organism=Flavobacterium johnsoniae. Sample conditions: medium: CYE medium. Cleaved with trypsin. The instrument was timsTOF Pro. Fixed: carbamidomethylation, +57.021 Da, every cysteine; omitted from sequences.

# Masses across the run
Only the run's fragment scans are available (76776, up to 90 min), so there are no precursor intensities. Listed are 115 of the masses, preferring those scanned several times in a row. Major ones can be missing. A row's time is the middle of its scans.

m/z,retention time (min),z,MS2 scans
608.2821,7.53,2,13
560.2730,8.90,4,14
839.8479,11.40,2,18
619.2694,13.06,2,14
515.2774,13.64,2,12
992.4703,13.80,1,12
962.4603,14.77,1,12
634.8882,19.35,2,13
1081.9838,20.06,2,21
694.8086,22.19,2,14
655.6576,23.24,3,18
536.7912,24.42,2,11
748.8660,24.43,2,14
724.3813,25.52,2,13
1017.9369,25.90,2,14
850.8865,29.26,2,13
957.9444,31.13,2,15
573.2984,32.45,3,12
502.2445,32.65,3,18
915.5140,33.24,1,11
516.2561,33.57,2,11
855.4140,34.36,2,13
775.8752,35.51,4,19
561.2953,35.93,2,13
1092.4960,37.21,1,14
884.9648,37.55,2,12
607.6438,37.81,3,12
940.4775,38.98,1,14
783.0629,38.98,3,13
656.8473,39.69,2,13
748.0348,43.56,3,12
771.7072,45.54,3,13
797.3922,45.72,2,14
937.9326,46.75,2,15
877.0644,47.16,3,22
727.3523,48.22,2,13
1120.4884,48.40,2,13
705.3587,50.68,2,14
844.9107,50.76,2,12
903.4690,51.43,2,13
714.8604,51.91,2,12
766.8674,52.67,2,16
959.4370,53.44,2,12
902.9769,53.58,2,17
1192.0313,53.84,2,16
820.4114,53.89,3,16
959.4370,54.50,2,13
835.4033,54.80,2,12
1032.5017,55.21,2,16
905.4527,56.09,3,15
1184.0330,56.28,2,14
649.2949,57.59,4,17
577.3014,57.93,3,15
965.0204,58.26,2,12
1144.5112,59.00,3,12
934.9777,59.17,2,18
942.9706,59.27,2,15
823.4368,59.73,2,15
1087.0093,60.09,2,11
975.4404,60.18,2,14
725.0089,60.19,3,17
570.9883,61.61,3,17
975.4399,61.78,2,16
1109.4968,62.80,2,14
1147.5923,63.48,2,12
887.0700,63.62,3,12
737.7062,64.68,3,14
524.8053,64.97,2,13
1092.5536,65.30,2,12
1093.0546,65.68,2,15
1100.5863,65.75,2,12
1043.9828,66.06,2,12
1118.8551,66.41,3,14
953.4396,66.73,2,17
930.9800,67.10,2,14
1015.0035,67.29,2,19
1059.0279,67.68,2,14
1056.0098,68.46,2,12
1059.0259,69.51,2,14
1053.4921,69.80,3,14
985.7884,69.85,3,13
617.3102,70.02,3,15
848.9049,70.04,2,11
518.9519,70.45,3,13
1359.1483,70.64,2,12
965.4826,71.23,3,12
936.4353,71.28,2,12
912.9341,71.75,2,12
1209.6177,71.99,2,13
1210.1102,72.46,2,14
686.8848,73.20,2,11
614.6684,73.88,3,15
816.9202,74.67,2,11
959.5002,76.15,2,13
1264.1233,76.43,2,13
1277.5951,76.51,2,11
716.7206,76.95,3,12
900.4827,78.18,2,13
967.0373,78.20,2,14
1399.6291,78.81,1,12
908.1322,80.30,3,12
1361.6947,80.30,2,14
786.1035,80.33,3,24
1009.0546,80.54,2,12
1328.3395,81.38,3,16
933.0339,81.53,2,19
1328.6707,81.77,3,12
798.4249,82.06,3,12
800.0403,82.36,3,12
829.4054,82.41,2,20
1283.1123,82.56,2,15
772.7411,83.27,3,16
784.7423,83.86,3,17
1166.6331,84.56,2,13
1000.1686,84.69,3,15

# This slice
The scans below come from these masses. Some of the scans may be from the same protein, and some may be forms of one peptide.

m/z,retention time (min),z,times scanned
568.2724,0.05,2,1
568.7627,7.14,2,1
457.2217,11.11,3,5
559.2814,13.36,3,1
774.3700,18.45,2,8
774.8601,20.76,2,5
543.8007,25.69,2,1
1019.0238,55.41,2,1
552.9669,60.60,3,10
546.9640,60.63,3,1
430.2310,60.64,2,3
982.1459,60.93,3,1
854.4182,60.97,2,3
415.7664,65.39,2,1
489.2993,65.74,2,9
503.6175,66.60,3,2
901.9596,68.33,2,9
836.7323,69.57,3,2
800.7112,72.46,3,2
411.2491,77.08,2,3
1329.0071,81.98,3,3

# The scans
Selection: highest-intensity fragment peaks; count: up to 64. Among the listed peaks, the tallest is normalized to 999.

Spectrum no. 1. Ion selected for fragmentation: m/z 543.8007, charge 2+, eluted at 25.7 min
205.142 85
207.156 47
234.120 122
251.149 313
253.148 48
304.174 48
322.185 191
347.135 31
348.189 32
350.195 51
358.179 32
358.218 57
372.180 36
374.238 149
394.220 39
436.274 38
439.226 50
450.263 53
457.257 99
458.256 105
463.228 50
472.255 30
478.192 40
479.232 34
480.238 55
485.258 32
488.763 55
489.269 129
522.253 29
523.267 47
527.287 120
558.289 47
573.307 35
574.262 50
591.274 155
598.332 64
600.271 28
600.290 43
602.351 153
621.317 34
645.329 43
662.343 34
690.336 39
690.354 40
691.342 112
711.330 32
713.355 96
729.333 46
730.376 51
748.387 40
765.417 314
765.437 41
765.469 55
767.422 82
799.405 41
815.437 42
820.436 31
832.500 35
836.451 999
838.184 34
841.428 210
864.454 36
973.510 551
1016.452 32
Labelled peaks:
234.120 → b4-H2O++
251.149 → b2
304.174 → b3-H2O
322.185 → b3
348.189 → int AYI
374.238 → y3
457.257 → a4
485.258 → b4
489.269 → y4
598.332 → b5
602.351 → y5
713.355 → b6
748.387 → y6-NH3
765.417 → y6
836.451 → y7
841.428 → b7
973.510 → y8
Assignment: LHAYIDQVK
ID confidence: very strong
From: DUF3570 domain-containing protein (SAMN05444388_12510, A0A1M5W928)

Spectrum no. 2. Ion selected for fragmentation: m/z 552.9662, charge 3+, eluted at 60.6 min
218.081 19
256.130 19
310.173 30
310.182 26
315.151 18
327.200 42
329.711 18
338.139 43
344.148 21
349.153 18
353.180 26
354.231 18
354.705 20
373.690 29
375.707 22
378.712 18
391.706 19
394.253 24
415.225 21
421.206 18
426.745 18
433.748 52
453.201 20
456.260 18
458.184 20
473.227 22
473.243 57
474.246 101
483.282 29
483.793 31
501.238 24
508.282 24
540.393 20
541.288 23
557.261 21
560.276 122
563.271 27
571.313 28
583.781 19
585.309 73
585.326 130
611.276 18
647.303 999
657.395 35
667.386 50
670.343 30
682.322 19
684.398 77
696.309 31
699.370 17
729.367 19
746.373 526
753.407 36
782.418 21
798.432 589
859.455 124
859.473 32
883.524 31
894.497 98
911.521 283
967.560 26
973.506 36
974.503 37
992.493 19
Labelled peaks:
310.173 → y2
315.151 → y5-H2O++
327.200 → int VNL
344.148 → int VDE
373.690 → y6++
456.260 → b8++
473.243 → y3
560.276 → y4
585.326 → b5
647.303 → y5
684.398 → b6
746.373 → y6
798.432 → b7
859.455 → y7
883.524 → a8
894.497 → b8-NH3
911.521 → b8
973.506 → y8
974.503 → y8 isotope
Assignment: LKVDEVNLVSSYYK
ID confidence: very strong
From: DUF3570 domain-containing protein (SAMN05444388_12510, A0A1M5W928)

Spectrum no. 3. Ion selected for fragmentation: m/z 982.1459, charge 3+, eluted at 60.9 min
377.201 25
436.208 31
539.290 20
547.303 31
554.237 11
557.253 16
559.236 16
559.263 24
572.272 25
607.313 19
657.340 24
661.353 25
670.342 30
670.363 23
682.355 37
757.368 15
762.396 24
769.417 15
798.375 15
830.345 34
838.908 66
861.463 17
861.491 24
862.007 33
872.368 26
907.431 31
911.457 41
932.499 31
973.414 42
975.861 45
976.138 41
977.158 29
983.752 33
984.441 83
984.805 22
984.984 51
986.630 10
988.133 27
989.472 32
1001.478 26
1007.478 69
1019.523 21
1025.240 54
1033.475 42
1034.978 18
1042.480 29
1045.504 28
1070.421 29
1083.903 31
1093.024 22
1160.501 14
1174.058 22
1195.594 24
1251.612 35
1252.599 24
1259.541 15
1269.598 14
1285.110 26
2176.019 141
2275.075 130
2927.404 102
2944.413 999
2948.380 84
Labelled peaks:
377.201 → y3
547.303 → y5
557.253 → b5
661.353 → y7
670.342 → b6
762.396 → y8
769.417 → b7
861.463 → y9
932.499 → y10
976.138 → precursor-H2O+++
1001.478 → y19++
1019.523 → y11
1033.475 → b19-H2O++
1042.480 → b19++
1251.612 → y24++
1269.598 → b11
2176.019 → y21
2275.075 → y22
2944.413 → precursor
Assignment: VDEVNLVSSYYKQDGNNSAVTGGIGTEK
ID confidence: strong
From: DUF3570 domain-containing protein (SAMN05444388_12510, A0A1M5W928)

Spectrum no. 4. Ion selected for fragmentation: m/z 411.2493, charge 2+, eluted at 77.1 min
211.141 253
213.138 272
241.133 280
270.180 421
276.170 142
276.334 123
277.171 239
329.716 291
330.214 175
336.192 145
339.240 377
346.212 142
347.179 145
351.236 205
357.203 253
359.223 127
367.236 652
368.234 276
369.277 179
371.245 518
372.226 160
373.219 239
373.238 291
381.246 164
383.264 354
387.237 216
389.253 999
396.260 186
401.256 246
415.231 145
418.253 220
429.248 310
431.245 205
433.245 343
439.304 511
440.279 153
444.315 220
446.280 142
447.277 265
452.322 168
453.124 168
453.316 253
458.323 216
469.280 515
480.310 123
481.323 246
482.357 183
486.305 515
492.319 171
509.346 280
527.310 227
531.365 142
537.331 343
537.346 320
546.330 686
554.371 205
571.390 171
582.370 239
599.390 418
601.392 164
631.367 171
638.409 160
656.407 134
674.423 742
Labelled peaks:
276.170 → b2
336.192 → y3
339.240 → int KLP
371.245 → b3-H2O
372.226 → b3-NH3
381.246 → int LPLG
389.253 → b3
415.231 → y4-H2O
433.245 → y4
452.322 → int KLPL
469.280 → b4-NH3
486.305 → b4
546.330 → y5
582.370 → b5-NH3
599.390 → b5
638.409 → b6-H2O
656.407 → b6
674.423 → y6
Assignment: FKLPLGF
ID confidence: very strong
From: DUF3570 domain-containing protein (SAMN05444388_12510, A0A1M5W928)

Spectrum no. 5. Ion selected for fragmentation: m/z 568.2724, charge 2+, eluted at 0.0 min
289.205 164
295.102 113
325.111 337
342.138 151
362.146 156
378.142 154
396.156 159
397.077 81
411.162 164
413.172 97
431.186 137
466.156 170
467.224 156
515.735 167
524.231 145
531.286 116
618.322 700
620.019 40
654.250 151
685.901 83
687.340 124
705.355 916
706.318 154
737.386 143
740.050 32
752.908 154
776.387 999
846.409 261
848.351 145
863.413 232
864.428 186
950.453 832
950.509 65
Labelled peaks:
342.138 → b4-H2O
413.172 → b5-H2O
431.186 → b5
467.224 → y9-NH3++
524.231 → y10-NH3++
531.286 → y4
618.322 → y5
687.340 → y6-H2O
705.355 → y6
776.387 → y7
846.409 → y8-NH3
848.351 → b9
863.413 → y8
950.453 → y9
Assignment: ANSSASSQDIR
ID confidence: very strong
From: DUF3570 domain-containing protein (SAMN05444388_12510, A0A1M5W928)

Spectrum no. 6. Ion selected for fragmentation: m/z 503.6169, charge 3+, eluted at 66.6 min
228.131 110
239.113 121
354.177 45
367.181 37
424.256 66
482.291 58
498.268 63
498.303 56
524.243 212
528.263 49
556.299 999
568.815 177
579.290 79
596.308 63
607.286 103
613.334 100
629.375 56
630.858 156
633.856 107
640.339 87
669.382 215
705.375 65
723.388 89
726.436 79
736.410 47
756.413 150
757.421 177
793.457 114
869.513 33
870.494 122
Labelled peaks:
228.131 → b2
556.299 → y4
568.815 → y10-NH3++
640.339 → b6
669.382 → y5
705.375 → y12++
756.413 → y6
Assignment: VQQNGLLSLPFHR
ID confidence: very strong
From: DUF3570 domain-containing protein (SAMN05444388_12510, A0A1M5W928)

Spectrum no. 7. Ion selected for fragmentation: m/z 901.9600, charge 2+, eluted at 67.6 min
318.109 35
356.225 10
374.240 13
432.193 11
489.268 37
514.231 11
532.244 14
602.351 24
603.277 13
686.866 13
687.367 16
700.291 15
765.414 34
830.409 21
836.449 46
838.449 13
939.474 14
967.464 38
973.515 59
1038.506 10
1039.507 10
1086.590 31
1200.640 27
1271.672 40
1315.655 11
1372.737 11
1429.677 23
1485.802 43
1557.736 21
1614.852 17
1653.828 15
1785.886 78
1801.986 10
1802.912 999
Against scan 1, this peptide measures about 716.32 Da heavier. The peaks in common include scan 1's y3, y4, y5, y6, y7 and y8. Shifted by that mass: scan 1's b2 to 967.464 (b9 here), b3 to 1038.506 (b10 here), b6 to 1429.677 (b13 here), b7 to 1557.736 (b14 here).
Labelled peaks:
318.109 → b3
374.240 → y3
489.268 → y4
514.231 → b5-H2O
532.244 → b5
602.351 → y5
603.277 → b6
686.866 → y12++
687.367 → y12++ isotope
700.291 → b7-NH3
765.414 → y6
830.409 → b8
836.449 → y7
939.474 → a9
967.464 → b9
973.515 → y8
1038.506 → b10
1039.507 → b10 isotope
1086.590 → y9
1200.640 → y10
1271.672 → y11
1372.737 → y12
1429.677 → b13
1485.802 → y13
1557.736 → b14
1614.852 → y14
1802.912 → precursor
Assignment: MGELTANLHAYIDQVK
ID confidence: very strong
From: DUF3570 domain-containing protein (SAMN05444388_12510, A0A1M5W928)

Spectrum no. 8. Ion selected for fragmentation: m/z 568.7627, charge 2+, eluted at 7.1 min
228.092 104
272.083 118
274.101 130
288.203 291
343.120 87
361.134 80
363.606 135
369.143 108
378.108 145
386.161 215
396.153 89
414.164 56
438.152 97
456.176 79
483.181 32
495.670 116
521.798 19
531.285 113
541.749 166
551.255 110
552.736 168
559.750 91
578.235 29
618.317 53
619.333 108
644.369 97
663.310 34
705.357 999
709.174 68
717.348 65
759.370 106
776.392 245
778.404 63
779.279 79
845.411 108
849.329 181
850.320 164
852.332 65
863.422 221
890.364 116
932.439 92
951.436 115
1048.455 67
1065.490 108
Relative to scan 5, this peptide measures about 0.98 Da heavier. Shared peaks include scan 5's y4, y5, y6, y7 and y8. Moved by the same mass: scan 5's b9 to 849.329.
Labelled peaks:
274.101 → b3
288.203 → y2
343.120 → b4-H2O
361.134 → b4
414.164 → b5-H2O
531.285 → y4
559.750 → precursor-H2O++
618.317 → y5
705.357 → y6
759.370 → y7-NH3
776.392 → y7
845.411 → y8-H2O
849.329 → b9
863.422 → y8
932.439 → y9-H2O
1048.455 → y10-NH3
1065.490 → y10
Assignment: AN(deam)SSASSQDIR
ID confidence: moderate
From: DUF3570 domain-containing protein (SAMN05444388_12510, A0A1M5W928), if the peptide is right

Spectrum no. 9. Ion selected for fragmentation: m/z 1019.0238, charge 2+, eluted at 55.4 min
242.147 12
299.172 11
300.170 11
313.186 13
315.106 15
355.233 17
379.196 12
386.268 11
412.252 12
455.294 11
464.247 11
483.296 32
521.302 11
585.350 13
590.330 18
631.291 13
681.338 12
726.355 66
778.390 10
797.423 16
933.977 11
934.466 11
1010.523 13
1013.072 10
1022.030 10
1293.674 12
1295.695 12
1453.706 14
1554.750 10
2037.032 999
Labelled peaks:
299.172 → b3
412.252 → b4
483.296 → b5
726.355 → b7-H2O
933.977 → y16++
1010.523 → precursor-NH3++
1293.674 → y11
1453.706 → y12
1554.750 → y13
2037.032 → precursor
Assignment: VAQIATCPITGEAHLYHR
ID confidence: strong
From: Large ribosomal subunit protein bL32 (rpmF, A5FM90)

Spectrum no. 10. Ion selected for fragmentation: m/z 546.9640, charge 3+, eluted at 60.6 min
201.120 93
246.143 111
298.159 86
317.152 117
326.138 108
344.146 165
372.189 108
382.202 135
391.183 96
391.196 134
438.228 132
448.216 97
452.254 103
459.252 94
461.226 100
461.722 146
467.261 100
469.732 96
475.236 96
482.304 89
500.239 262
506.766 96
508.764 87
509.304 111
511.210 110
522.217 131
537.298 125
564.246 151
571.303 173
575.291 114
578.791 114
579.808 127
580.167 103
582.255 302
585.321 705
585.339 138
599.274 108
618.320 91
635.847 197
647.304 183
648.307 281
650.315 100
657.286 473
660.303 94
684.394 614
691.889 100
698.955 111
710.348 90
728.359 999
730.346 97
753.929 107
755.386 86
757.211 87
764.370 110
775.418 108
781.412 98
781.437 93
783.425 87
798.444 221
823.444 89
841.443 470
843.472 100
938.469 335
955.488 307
Labelled peaks: no ion series assigned
Assignment: unknown

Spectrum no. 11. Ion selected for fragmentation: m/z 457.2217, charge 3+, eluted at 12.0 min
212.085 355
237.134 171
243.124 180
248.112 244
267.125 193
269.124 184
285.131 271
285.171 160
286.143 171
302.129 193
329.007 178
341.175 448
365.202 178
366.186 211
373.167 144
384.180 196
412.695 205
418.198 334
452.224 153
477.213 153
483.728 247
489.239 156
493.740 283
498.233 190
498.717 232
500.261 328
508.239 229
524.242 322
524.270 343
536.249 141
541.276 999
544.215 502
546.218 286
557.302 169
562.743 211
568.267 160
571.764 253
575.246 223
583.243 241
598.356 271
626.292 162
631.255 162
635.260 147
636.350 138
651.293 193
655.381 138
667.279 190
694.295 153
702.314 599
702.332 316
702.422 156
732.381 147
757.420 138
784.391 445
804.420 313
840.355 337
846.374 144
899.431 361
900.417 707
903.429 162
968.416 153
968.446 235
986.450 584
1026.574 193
Labelled peaks:
237.134 → b2
366.186 → b3-H2O
452.224 → int SVHQ
483.728 → b9++
493.740 → y9++
524.242 → y4-NH3
541.276 → y4
784.391 → y7
899.431 → y8
968.446 → y9-H2O
986.450 → y9
Assignment: VHFSDGSVHQEK
ID confidence: very strong
From: DUF3570 domain-containing protein (SAMN05444388_12510, A0A1M5W928)

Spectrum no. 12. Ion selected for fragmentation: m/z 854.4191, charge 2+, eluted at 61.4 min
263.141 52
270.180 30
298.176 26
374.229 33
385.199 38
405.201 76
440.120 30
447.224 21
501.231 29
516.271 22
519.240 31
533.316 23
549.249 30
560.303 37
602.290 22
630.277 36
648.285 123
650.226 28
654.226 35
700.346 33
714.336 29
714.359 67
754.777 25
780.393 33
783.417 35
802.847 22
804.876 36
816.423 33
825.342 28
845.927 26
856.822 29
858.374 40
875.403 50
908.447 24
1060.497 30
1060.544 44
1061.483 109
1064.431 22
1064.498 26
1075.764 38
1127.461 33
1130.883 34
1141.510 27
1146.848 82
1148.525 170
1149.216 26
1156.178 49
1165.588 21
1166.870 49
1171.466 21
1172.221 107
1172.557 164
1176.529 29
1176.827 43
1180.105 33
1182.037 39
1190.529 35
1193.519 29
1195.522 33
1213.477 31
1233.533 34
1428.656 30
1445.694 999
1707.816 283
Labelled peaks:
263.141 → b2
298.176 → int PSL
405.201 → y3
447.224 → b4
501.231 → y4-H2O
519.240 → y4
560.303 → b5
630.277 → y5-H2O
648.285 → y5
714.336 → y12-H2O++
804.876 → y13++
858.374 → y7-NH3
875.403 → y7
1060.544 → b9
1061.483 → y8
1148.525 → y9
1172.557 → b10-NH3
1428.656 → y12-NH3
1445.694 → y12
1707.816 → precursor
Assignment: VYPSLSWQVENEEK
ID confidence: very strong
From: DUF3570 domain-containing protein (SAMN05444388_12510, A0A1M5W928)

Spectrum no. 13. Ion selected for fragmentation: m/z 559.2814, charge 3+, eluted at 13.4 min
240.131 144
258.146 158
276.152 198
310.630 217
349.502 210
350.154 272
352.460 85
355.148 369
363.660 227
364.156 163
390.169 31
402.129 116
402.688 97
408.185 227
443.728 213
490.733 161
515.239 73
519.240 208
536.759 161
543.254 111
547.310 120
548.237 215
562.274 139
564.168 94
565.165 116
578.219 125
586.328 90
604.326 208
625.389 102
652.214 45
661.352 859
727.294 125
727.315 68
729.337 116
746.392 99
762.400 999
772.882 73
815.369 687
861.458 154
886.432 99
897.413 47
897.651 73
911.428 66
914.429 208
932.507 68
Compared with scan 3, the neutral mass is about 1268.59 Da lighter. Recurring here: that scan's y5, y7, y8, y9 and y10. Shifted by that mass, divided by the ion's charge: scan 3's b19++ to 408.185 (b8++ here).
Labelled peaks:
240.131 → b2-NH3
258.146 → y2-H2O
276.152 → y2
363.660 → b7-H2O++
364.156 → b7-NH3++
408.185 → b8++
536.759 → b11++
543.254 → b5
547.310 → y5
586.328 → y6-H2O
604.326 → y6
661.352 → y7
727.294 → b7-NH3
762.400 → y8
815.369 → b8
861.458 → y9
886.432 → a9
897.413 → b9-NH3
914.429 → b9
932.507 → y10
Assignment: KQDGNNSAVTGGIGTEK
ID confidence: very strong
From: DUF3570 domain-containing protein (SAMN05444388_12510, A0A1M5W928)

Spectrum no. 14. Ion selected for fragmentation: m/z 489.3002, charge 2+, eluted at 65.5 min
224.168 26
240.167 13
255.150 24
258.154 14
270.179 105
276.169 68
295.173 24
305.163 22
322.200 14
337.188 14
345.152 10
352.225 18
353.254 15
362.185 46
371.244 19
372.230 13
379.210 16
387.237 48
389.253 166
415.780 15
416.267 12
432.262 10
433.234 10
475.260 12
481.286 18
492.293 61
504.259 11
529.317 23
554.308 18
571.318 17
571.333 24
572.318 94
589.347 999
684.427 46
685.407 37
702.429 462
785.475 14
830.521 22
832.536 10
Against scan 4, the neutral mass is about 156.10 Da heavier. Shared peaks include that scan's b2 and b3. Shifted by that mass: scan 4's y3 to 492.293 (y4 here), y4 to 589.347 (y5 here), y5 to 702.429 (y6 here), y6 to 830.521 (y7 here).
Labelled peaks:
276.169 → b2
295.173 → y5++
305.163 → y2-NH3
362.185 → y3-NH3
371.244 → b3-H2O
372.230 → b3-NH3
379.210 → y3
389.253 → b3
475.260 → y4-NH3
492.293 → y4
572.318 → y5-NH3
589.347 → y5
685.407 → y6-NH3
702.429 → y6
785.475 → b7-H2O
830.521 → y7
Assignment: FKLPLGFR
ID confidence: very strong
From: DUF3570 domain-containing protein (SAMN05444388_12510, A0A1M5W928)

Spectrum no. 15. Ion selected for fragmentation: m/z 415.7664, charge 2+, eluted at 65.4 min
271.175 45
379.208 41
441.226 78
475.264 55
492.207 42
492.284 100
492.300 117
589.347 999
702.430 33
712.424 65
Against scan 14, this peptide measures about 147.07 Da lighter. The peaks in common include scan 14's y3, y4, y5 and y6.
Labelled peaks:
379.208 → y3
475.264 → y4-NH3
492.300 → y4
589.347 → y5
702.430 → y6
Assignment: KLPLGFR
ID confidence: very strong
From: DUF3570 domain-containing protein (SAMN05444388_12510, A0A1M5W928)

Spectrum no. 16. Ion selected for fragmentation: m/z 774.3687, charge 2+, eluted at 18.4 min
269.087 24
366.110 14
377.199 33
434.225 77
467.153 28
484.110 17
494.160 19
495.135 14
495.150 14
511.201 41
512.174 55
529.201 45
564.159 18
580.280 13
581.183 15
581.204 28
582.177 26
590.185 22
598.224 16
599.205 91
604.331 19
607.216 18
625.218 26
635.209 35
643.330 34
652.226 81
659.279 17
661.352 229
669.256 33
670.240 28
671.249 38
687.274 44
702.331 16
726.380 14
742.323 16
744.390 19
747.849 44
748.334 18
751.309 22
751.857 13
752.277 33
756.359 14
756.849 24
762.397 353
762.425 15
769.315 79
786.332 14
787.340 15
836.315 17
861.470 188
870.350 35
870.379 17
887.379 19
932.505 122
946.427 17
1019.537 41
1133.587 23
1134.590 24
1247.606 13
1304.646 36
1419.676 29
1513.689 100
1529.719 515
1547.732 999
Relative to scan 13, this peptide measures about 128.10 Da lighter. The peaks in common include scan 13's y6, y7, y8, y9 and y10. Shifted by that mass: scan 13's b8 to 687.274 (b7 here), b9 to 786.332 (b8 here).
Labelled peaks:
377.199 → y3
434.225 → y4
512.174 → b5-NH3
529.201 → b5
598.224 → b6-H2O
599.205 → b6-NH3
604.331 → y6
659.279 → a7
661.352 → y7
669.256 → b7-H2O
670.240 → b7-NH3
687.274 → b7
744.390 → y8-H2O
762.397 → y8
769.315 → b8-NH3
786.332 → b8
861.470 → y9
870.350 → b9-NH3
887.379 → b9
932.505 → y10
1019.537 → y11
1133.587 → y12
1134.590 → y12 isotope
1304.646 → y14
1419.676 → y15
1547.732 → precursor
Assignment: QDGNNSAVTGGIGTEK
ID confidence: very strong
From: DUF3570 domain-containing protein (SAMN05444388_12510, A0A1M5W928)

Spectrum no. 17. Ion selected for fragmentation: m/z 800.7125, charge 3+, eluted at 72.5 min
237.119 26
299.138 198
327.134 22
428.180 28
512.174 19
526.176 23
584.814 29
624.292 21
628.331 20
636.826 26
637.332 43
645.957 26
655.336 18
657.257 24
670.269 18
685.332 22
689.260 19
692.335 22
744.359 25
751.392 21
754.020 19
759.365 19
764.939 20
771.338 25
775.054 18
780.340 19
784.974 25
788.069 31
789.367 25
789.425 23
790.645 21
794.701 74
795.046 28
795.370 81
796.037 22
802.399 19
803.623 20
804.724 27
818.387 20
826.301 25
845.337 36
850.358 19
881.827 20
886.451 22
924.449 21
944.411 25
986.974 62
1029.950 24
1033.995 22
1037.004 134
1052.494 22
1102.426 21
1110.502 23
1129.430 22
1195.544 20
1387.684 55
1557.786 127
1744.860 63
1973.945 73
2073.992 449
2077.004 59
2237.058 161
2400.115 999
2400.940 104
Labelled peaks:
299.138 → a2
327.134 → b2
428.180 → b3
584.814 → y10-H2O++
628.331 → y11-H2O++
637.332 → y11++
657.257 → b5
685.332 → y12-H2O++
794.701 → precursor-H2O+++
795.046 → precursor-NH3+++
826.301 → b6-NH3
986.974 → y17++
1110.502 → y19-NH3++
1387.684 → y12
1557.786 → y14
2073.992 → y18
2237.058 → y19
2400.115 → precursor
Assignment: YYTDNWGINSHTFN(deam)IETPVK
ID confidence: very weak
Alternative assignments: YYTDNWGIN(deam)SHTFNIETPVK (very weak)
Too few site-determining ions to place the modification firmly.
From: DUF3570 domain-containing protein (SAMN05444388_12510, A0A1M5W928), if the peptide is right

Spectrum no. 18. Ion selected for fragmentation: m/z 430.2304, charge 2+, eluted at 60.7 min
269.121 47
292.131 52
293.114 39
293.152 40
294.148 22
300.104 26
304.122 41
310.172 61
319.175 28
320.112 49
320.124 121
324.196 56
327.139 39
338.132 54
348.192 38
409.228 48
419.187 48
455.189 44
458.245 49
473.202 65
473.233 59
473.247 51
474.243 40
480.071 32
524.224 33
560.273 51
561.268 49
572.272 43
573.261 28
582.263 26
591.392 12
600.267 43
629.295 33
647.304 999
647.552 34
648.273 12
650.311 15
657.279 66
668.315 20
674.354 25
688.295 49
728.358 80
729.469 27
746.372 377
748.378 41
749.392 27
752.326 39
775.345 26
Compared with scan 2, this peptide measures about 797.43 Da lighter. Shared peaks include scan 2's y2, y3, y4, y5 and y6.
Labelled peaks:
293.152 → y2-NH3
310.172 → y2
320.124 → int SSY-H2O
338.132 → int SSY
473.233 → y3
560.273 → y4
629.295 → y5-H2O
647.304 → y5
728.358 → y6-H2O
746.372 → y6
Assignment: LVSSYYK
ID confidence: very strong
From: DUF3570 domain-containing protein (SAMN05444388_12510, A0A1M5W928)

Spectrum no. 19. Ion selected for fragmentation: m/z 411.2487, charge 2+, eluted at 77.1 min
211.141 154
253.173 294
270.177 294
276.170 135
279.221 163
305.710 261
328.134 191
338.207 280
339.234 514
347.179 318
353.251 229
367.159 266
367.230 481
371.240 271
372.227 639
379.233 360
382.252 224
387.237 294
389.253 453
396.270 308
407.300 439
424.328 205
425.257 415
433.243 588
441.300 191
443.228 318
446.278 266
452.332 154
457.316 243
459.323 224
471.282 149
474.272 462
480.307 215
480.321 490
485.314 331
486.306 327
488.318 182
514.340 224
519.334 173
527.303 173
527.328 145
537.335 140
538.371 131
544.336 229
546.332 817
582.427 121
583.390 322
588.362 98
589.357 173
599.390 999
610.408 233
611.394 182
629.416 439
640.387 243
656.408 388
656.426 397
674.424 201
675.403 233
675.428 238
The same precursor as scan 4 and at about the same time. Recurring here: that scan's b2, b3, b4, b5, b6, y4, y5 and y6.
Labelled peaks:
276.170 → b2
371.240 → b3-H2O
372.227 → b3-NH3
389.253 → b3
433.243 → y4
486.306 → b4
546.332 → y5
599.390 → b5
656.408 → b6
674.424 → y6
Assignment: FKLPLGF
ID confidence: very strong
From: DUF3570 domain-containing protein (SAMN05444388_12510, A0A1M5W928)

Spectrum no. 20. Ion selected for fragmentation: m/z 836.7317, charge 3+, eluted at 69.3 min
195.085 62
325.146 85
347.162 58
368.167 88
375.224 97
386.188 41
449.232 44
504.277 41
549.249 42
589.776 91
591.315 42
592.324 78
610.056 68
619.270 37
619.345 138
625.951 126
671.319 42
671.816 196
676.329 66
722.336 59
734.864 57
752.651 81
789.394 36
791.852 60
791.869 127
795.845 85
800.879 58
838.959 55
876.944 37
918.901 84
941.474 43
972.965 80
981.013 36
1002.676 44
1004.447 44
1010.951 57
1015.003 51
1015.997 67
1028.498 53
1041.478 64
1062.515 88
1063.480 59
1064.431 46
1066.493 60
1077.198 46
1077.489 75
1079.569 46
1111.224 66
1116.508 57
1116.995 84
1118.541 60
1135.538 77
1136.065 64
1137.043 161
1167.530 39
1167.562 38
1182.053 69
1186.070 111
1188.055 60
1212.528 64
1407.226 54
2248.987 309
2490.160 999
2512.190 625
Labelled peaks:
368.167 → b3-H2O
375.224 → y3
386.188 → b3
589.776 → b11++
619.345 → y5
671.319 → b12++
791.852 → y14++
791.869 → b15-H2O++
800.879 → b15++
1010.951 → b19++
1066.493 → y10
1135.538 → y21++
1167.562 → y11
1186.070 → y22++
2248.987 → b21
Assignment: HTFGAELGIDHYTSASSDMIDLK
ID confidence: very strong
From: DUF3570 domain-containing protein (SAMN05444388_12510, A0A1M5W928)

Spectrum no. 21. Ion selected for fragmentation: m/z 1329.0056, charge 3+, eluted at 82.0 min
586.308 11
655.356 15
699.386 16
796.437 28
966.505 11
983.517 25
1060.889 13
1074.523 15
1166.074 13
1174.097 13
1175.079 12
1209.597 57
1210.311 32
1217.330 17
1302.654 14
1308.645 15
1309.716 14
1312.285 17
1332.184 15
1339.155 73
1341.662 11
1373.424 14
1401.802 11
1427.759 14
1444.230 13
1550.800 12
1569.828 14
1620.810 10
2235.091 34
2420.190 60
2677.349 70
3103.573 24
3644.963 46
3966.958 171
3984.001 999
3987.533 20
Labelled peaks: no ion series assigned
Assignment: not identified

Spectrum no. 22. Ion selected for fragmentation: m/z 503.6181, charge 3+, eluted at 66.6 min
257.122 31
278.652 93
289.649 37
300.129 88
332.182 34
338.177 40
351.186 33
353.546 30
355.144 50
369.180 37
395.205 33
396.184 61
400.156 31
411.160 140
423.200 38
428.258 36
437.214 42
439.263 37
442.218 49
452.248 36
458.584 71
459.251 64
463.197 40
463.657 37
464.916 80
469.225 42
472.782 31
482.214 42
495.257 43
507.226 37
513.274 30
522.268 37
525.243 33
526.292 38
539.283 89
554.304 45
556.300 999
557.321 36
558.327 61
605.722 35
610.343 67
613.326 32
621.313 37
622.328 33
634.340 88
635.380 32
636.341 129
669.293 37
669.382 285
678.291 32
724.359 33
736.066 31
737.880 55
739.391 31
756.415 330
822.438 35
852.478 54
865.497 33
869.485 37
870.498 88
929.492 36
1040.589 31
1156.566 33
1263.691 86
The same precursor as scan 6 and at about the same time. Shared peaks include scan 6's y4, y5 and y6.
Labelled peaks:
278.652 → y4++
300.129 → int QNG
338.177 → b3-H2O
442.218 → y3-NH3
459.251 → y3
556.300 → y4
622.328 → b6-H2O
669.382 → y5
739.391 → y6-NH3
756.415 → y6
822.438 → b8-H2O
852.478 → y7-NH3
869.485 → y7
1263.691 → y11-H2O
Assignment: VQQNGLLSLPFHR
ID confidence: strong
From: DUF3570 domain-containing protein (SAMN05444388_12510, A0A1M5W928)

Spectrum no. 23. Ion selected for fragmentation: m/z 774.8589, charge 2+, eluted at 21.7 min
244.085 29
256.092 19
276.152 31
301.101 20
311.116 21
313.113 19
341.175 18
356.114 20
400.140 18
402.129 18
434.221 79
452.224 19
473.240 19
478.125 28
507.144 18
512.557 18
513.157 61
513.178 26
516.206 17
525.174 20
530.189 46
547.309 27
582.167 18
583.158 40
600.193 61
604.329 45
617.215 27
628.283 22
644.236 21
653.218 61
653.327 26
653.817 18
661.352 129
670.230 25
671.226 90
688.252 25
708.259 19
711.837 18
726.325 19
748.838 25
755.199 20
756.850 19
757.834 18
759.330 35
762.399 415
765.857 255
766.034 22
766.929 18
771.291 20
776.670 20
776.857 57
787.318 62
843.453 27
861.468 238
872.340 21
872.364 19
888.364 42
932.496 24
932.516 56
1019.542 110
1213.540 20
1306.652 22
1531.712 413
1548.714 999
Labelled peaks:
276.152 → y2
434.221 → y4
513.157 → b5-NH3
530.189 → b5
547.309 → y5
600.193 → b6-NH3
604.329 → y6
617.215 → b6
653.327 → y14++
661.352 → y7
670.230 → b7-H2O
671.226 → b7-NH3
688.252 → b7
759.330 → a8
762.399 → y8
765.857 → precursor-H2O++
787.318 → b8
843.453 → y9-H2O
861.468 → y9
888.364 → b9
932.496 → y10
1019.542 → y11
1548.714 → precursor
Assignment: QDGN(deam)NSAVTGGIGTEK
ID confidence: weak
Alternative assignments: QDGNN(deam)SAVTGGIGTEK (weak); Q(deam)DGNNSAVTGGIGTEK (very weak)
Too few site-determining ions to place the modification firmly.
From: DUF3570 domain-containing protein (SAMN05444388_12510, A0A1M5W928)

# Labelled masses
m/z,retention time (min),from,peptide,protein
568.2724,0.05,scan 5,ANSSASSQDIR,DUF3570 domain-containing protein (A0A1M5W928)
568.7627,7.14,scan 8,AN(deam)SSASSQDIR (uncertain),"DUF3570 domain-containing protein (A0A1M5W928), if the peptide is right"
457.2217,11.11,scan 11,VHFSDGSVHQEK,DUF3570 domain-containing protein (A0A1M5W928)
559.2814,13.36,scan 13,KQDGNNSAVTGGIGTEK,DUF3570 domain-containing protein (A0A1M5W928)
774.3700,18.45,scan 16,QDGNNSAVTGGIGTEK,DUF3570 domain-containing protein (A0A1M5W928)
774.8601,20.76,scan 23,QDGN(deam)NSAVTGGIGTEK (site uncertain),DUF3570 domain-containing protein (A0A1M5W928)
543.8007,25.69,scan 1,LHAYIDQVK,DUF3570 domain-containing protein (A0A1M5W928)
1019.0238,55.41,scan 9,VAQIATCPITGEAHLYHR,rpmF
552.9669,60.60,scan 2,LKVDEVNLVSSYYK,DUF3570 domain-containing protein (A0A1M5W928)
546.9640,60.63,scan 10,unknown,-
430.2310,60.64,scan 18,LVSSYYK,DUF3570 domain-containing protein (A0A1M5W928)
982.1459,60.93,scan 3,VDEVNLVSSYYKQDGNNSAVTGGIGTEK,DUF3570 domain-containing protein (A0A1M5W928)
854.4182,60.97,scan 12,VYPSLSWQVENEEK,DUF3570 domain-containing protein (A0A1M5W928)
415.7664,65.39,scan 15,KLPLGFR,DUF3570 domain-containing protein (A0A1M5W928)
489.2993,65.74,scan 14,FKLPLGFR,DUF3570 domain-containing protein (A0A1M5W928)
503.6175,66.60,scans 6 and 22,VQQNGLLSLPFHR,DUF3570 domain-containing protein (A0A1M5W928)
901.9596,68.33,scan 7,MGELTANLHAYIDQVK,DUF3570 domain-containing protein (A0A1M5W928)
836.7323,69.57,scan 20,HTFGAELGIDHYTSASSDMIDLK,DUF3570 domain-containing protein (A0A1M5W928)
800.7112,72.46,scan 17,YYTDNWGINSHTFN(deam)IETPVK (only a guess),"DUF3570 domain-containing protein (A0A1M5W928), if the peptide is right"
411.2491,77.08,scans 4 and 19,FKLPLGF,DUF3570 domain-containing protein (A0A1M5W928)
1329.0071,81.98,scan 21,unknown,-

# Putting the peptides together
- Scans 1, 2, 3, 4, 5, 6, 7, 11, 12, 13, 14, 15, 16, 18, 19, 20, 22 and 23: 15 peptides of DUF3570 domain-containing protein (SAMN05444388_12510, A0A1M5W928). These scans cover residues 32-61, 83-130, 163-178, 224-248 and 254-261 of its 392 residues. Scans 8 and 17 may belong here too.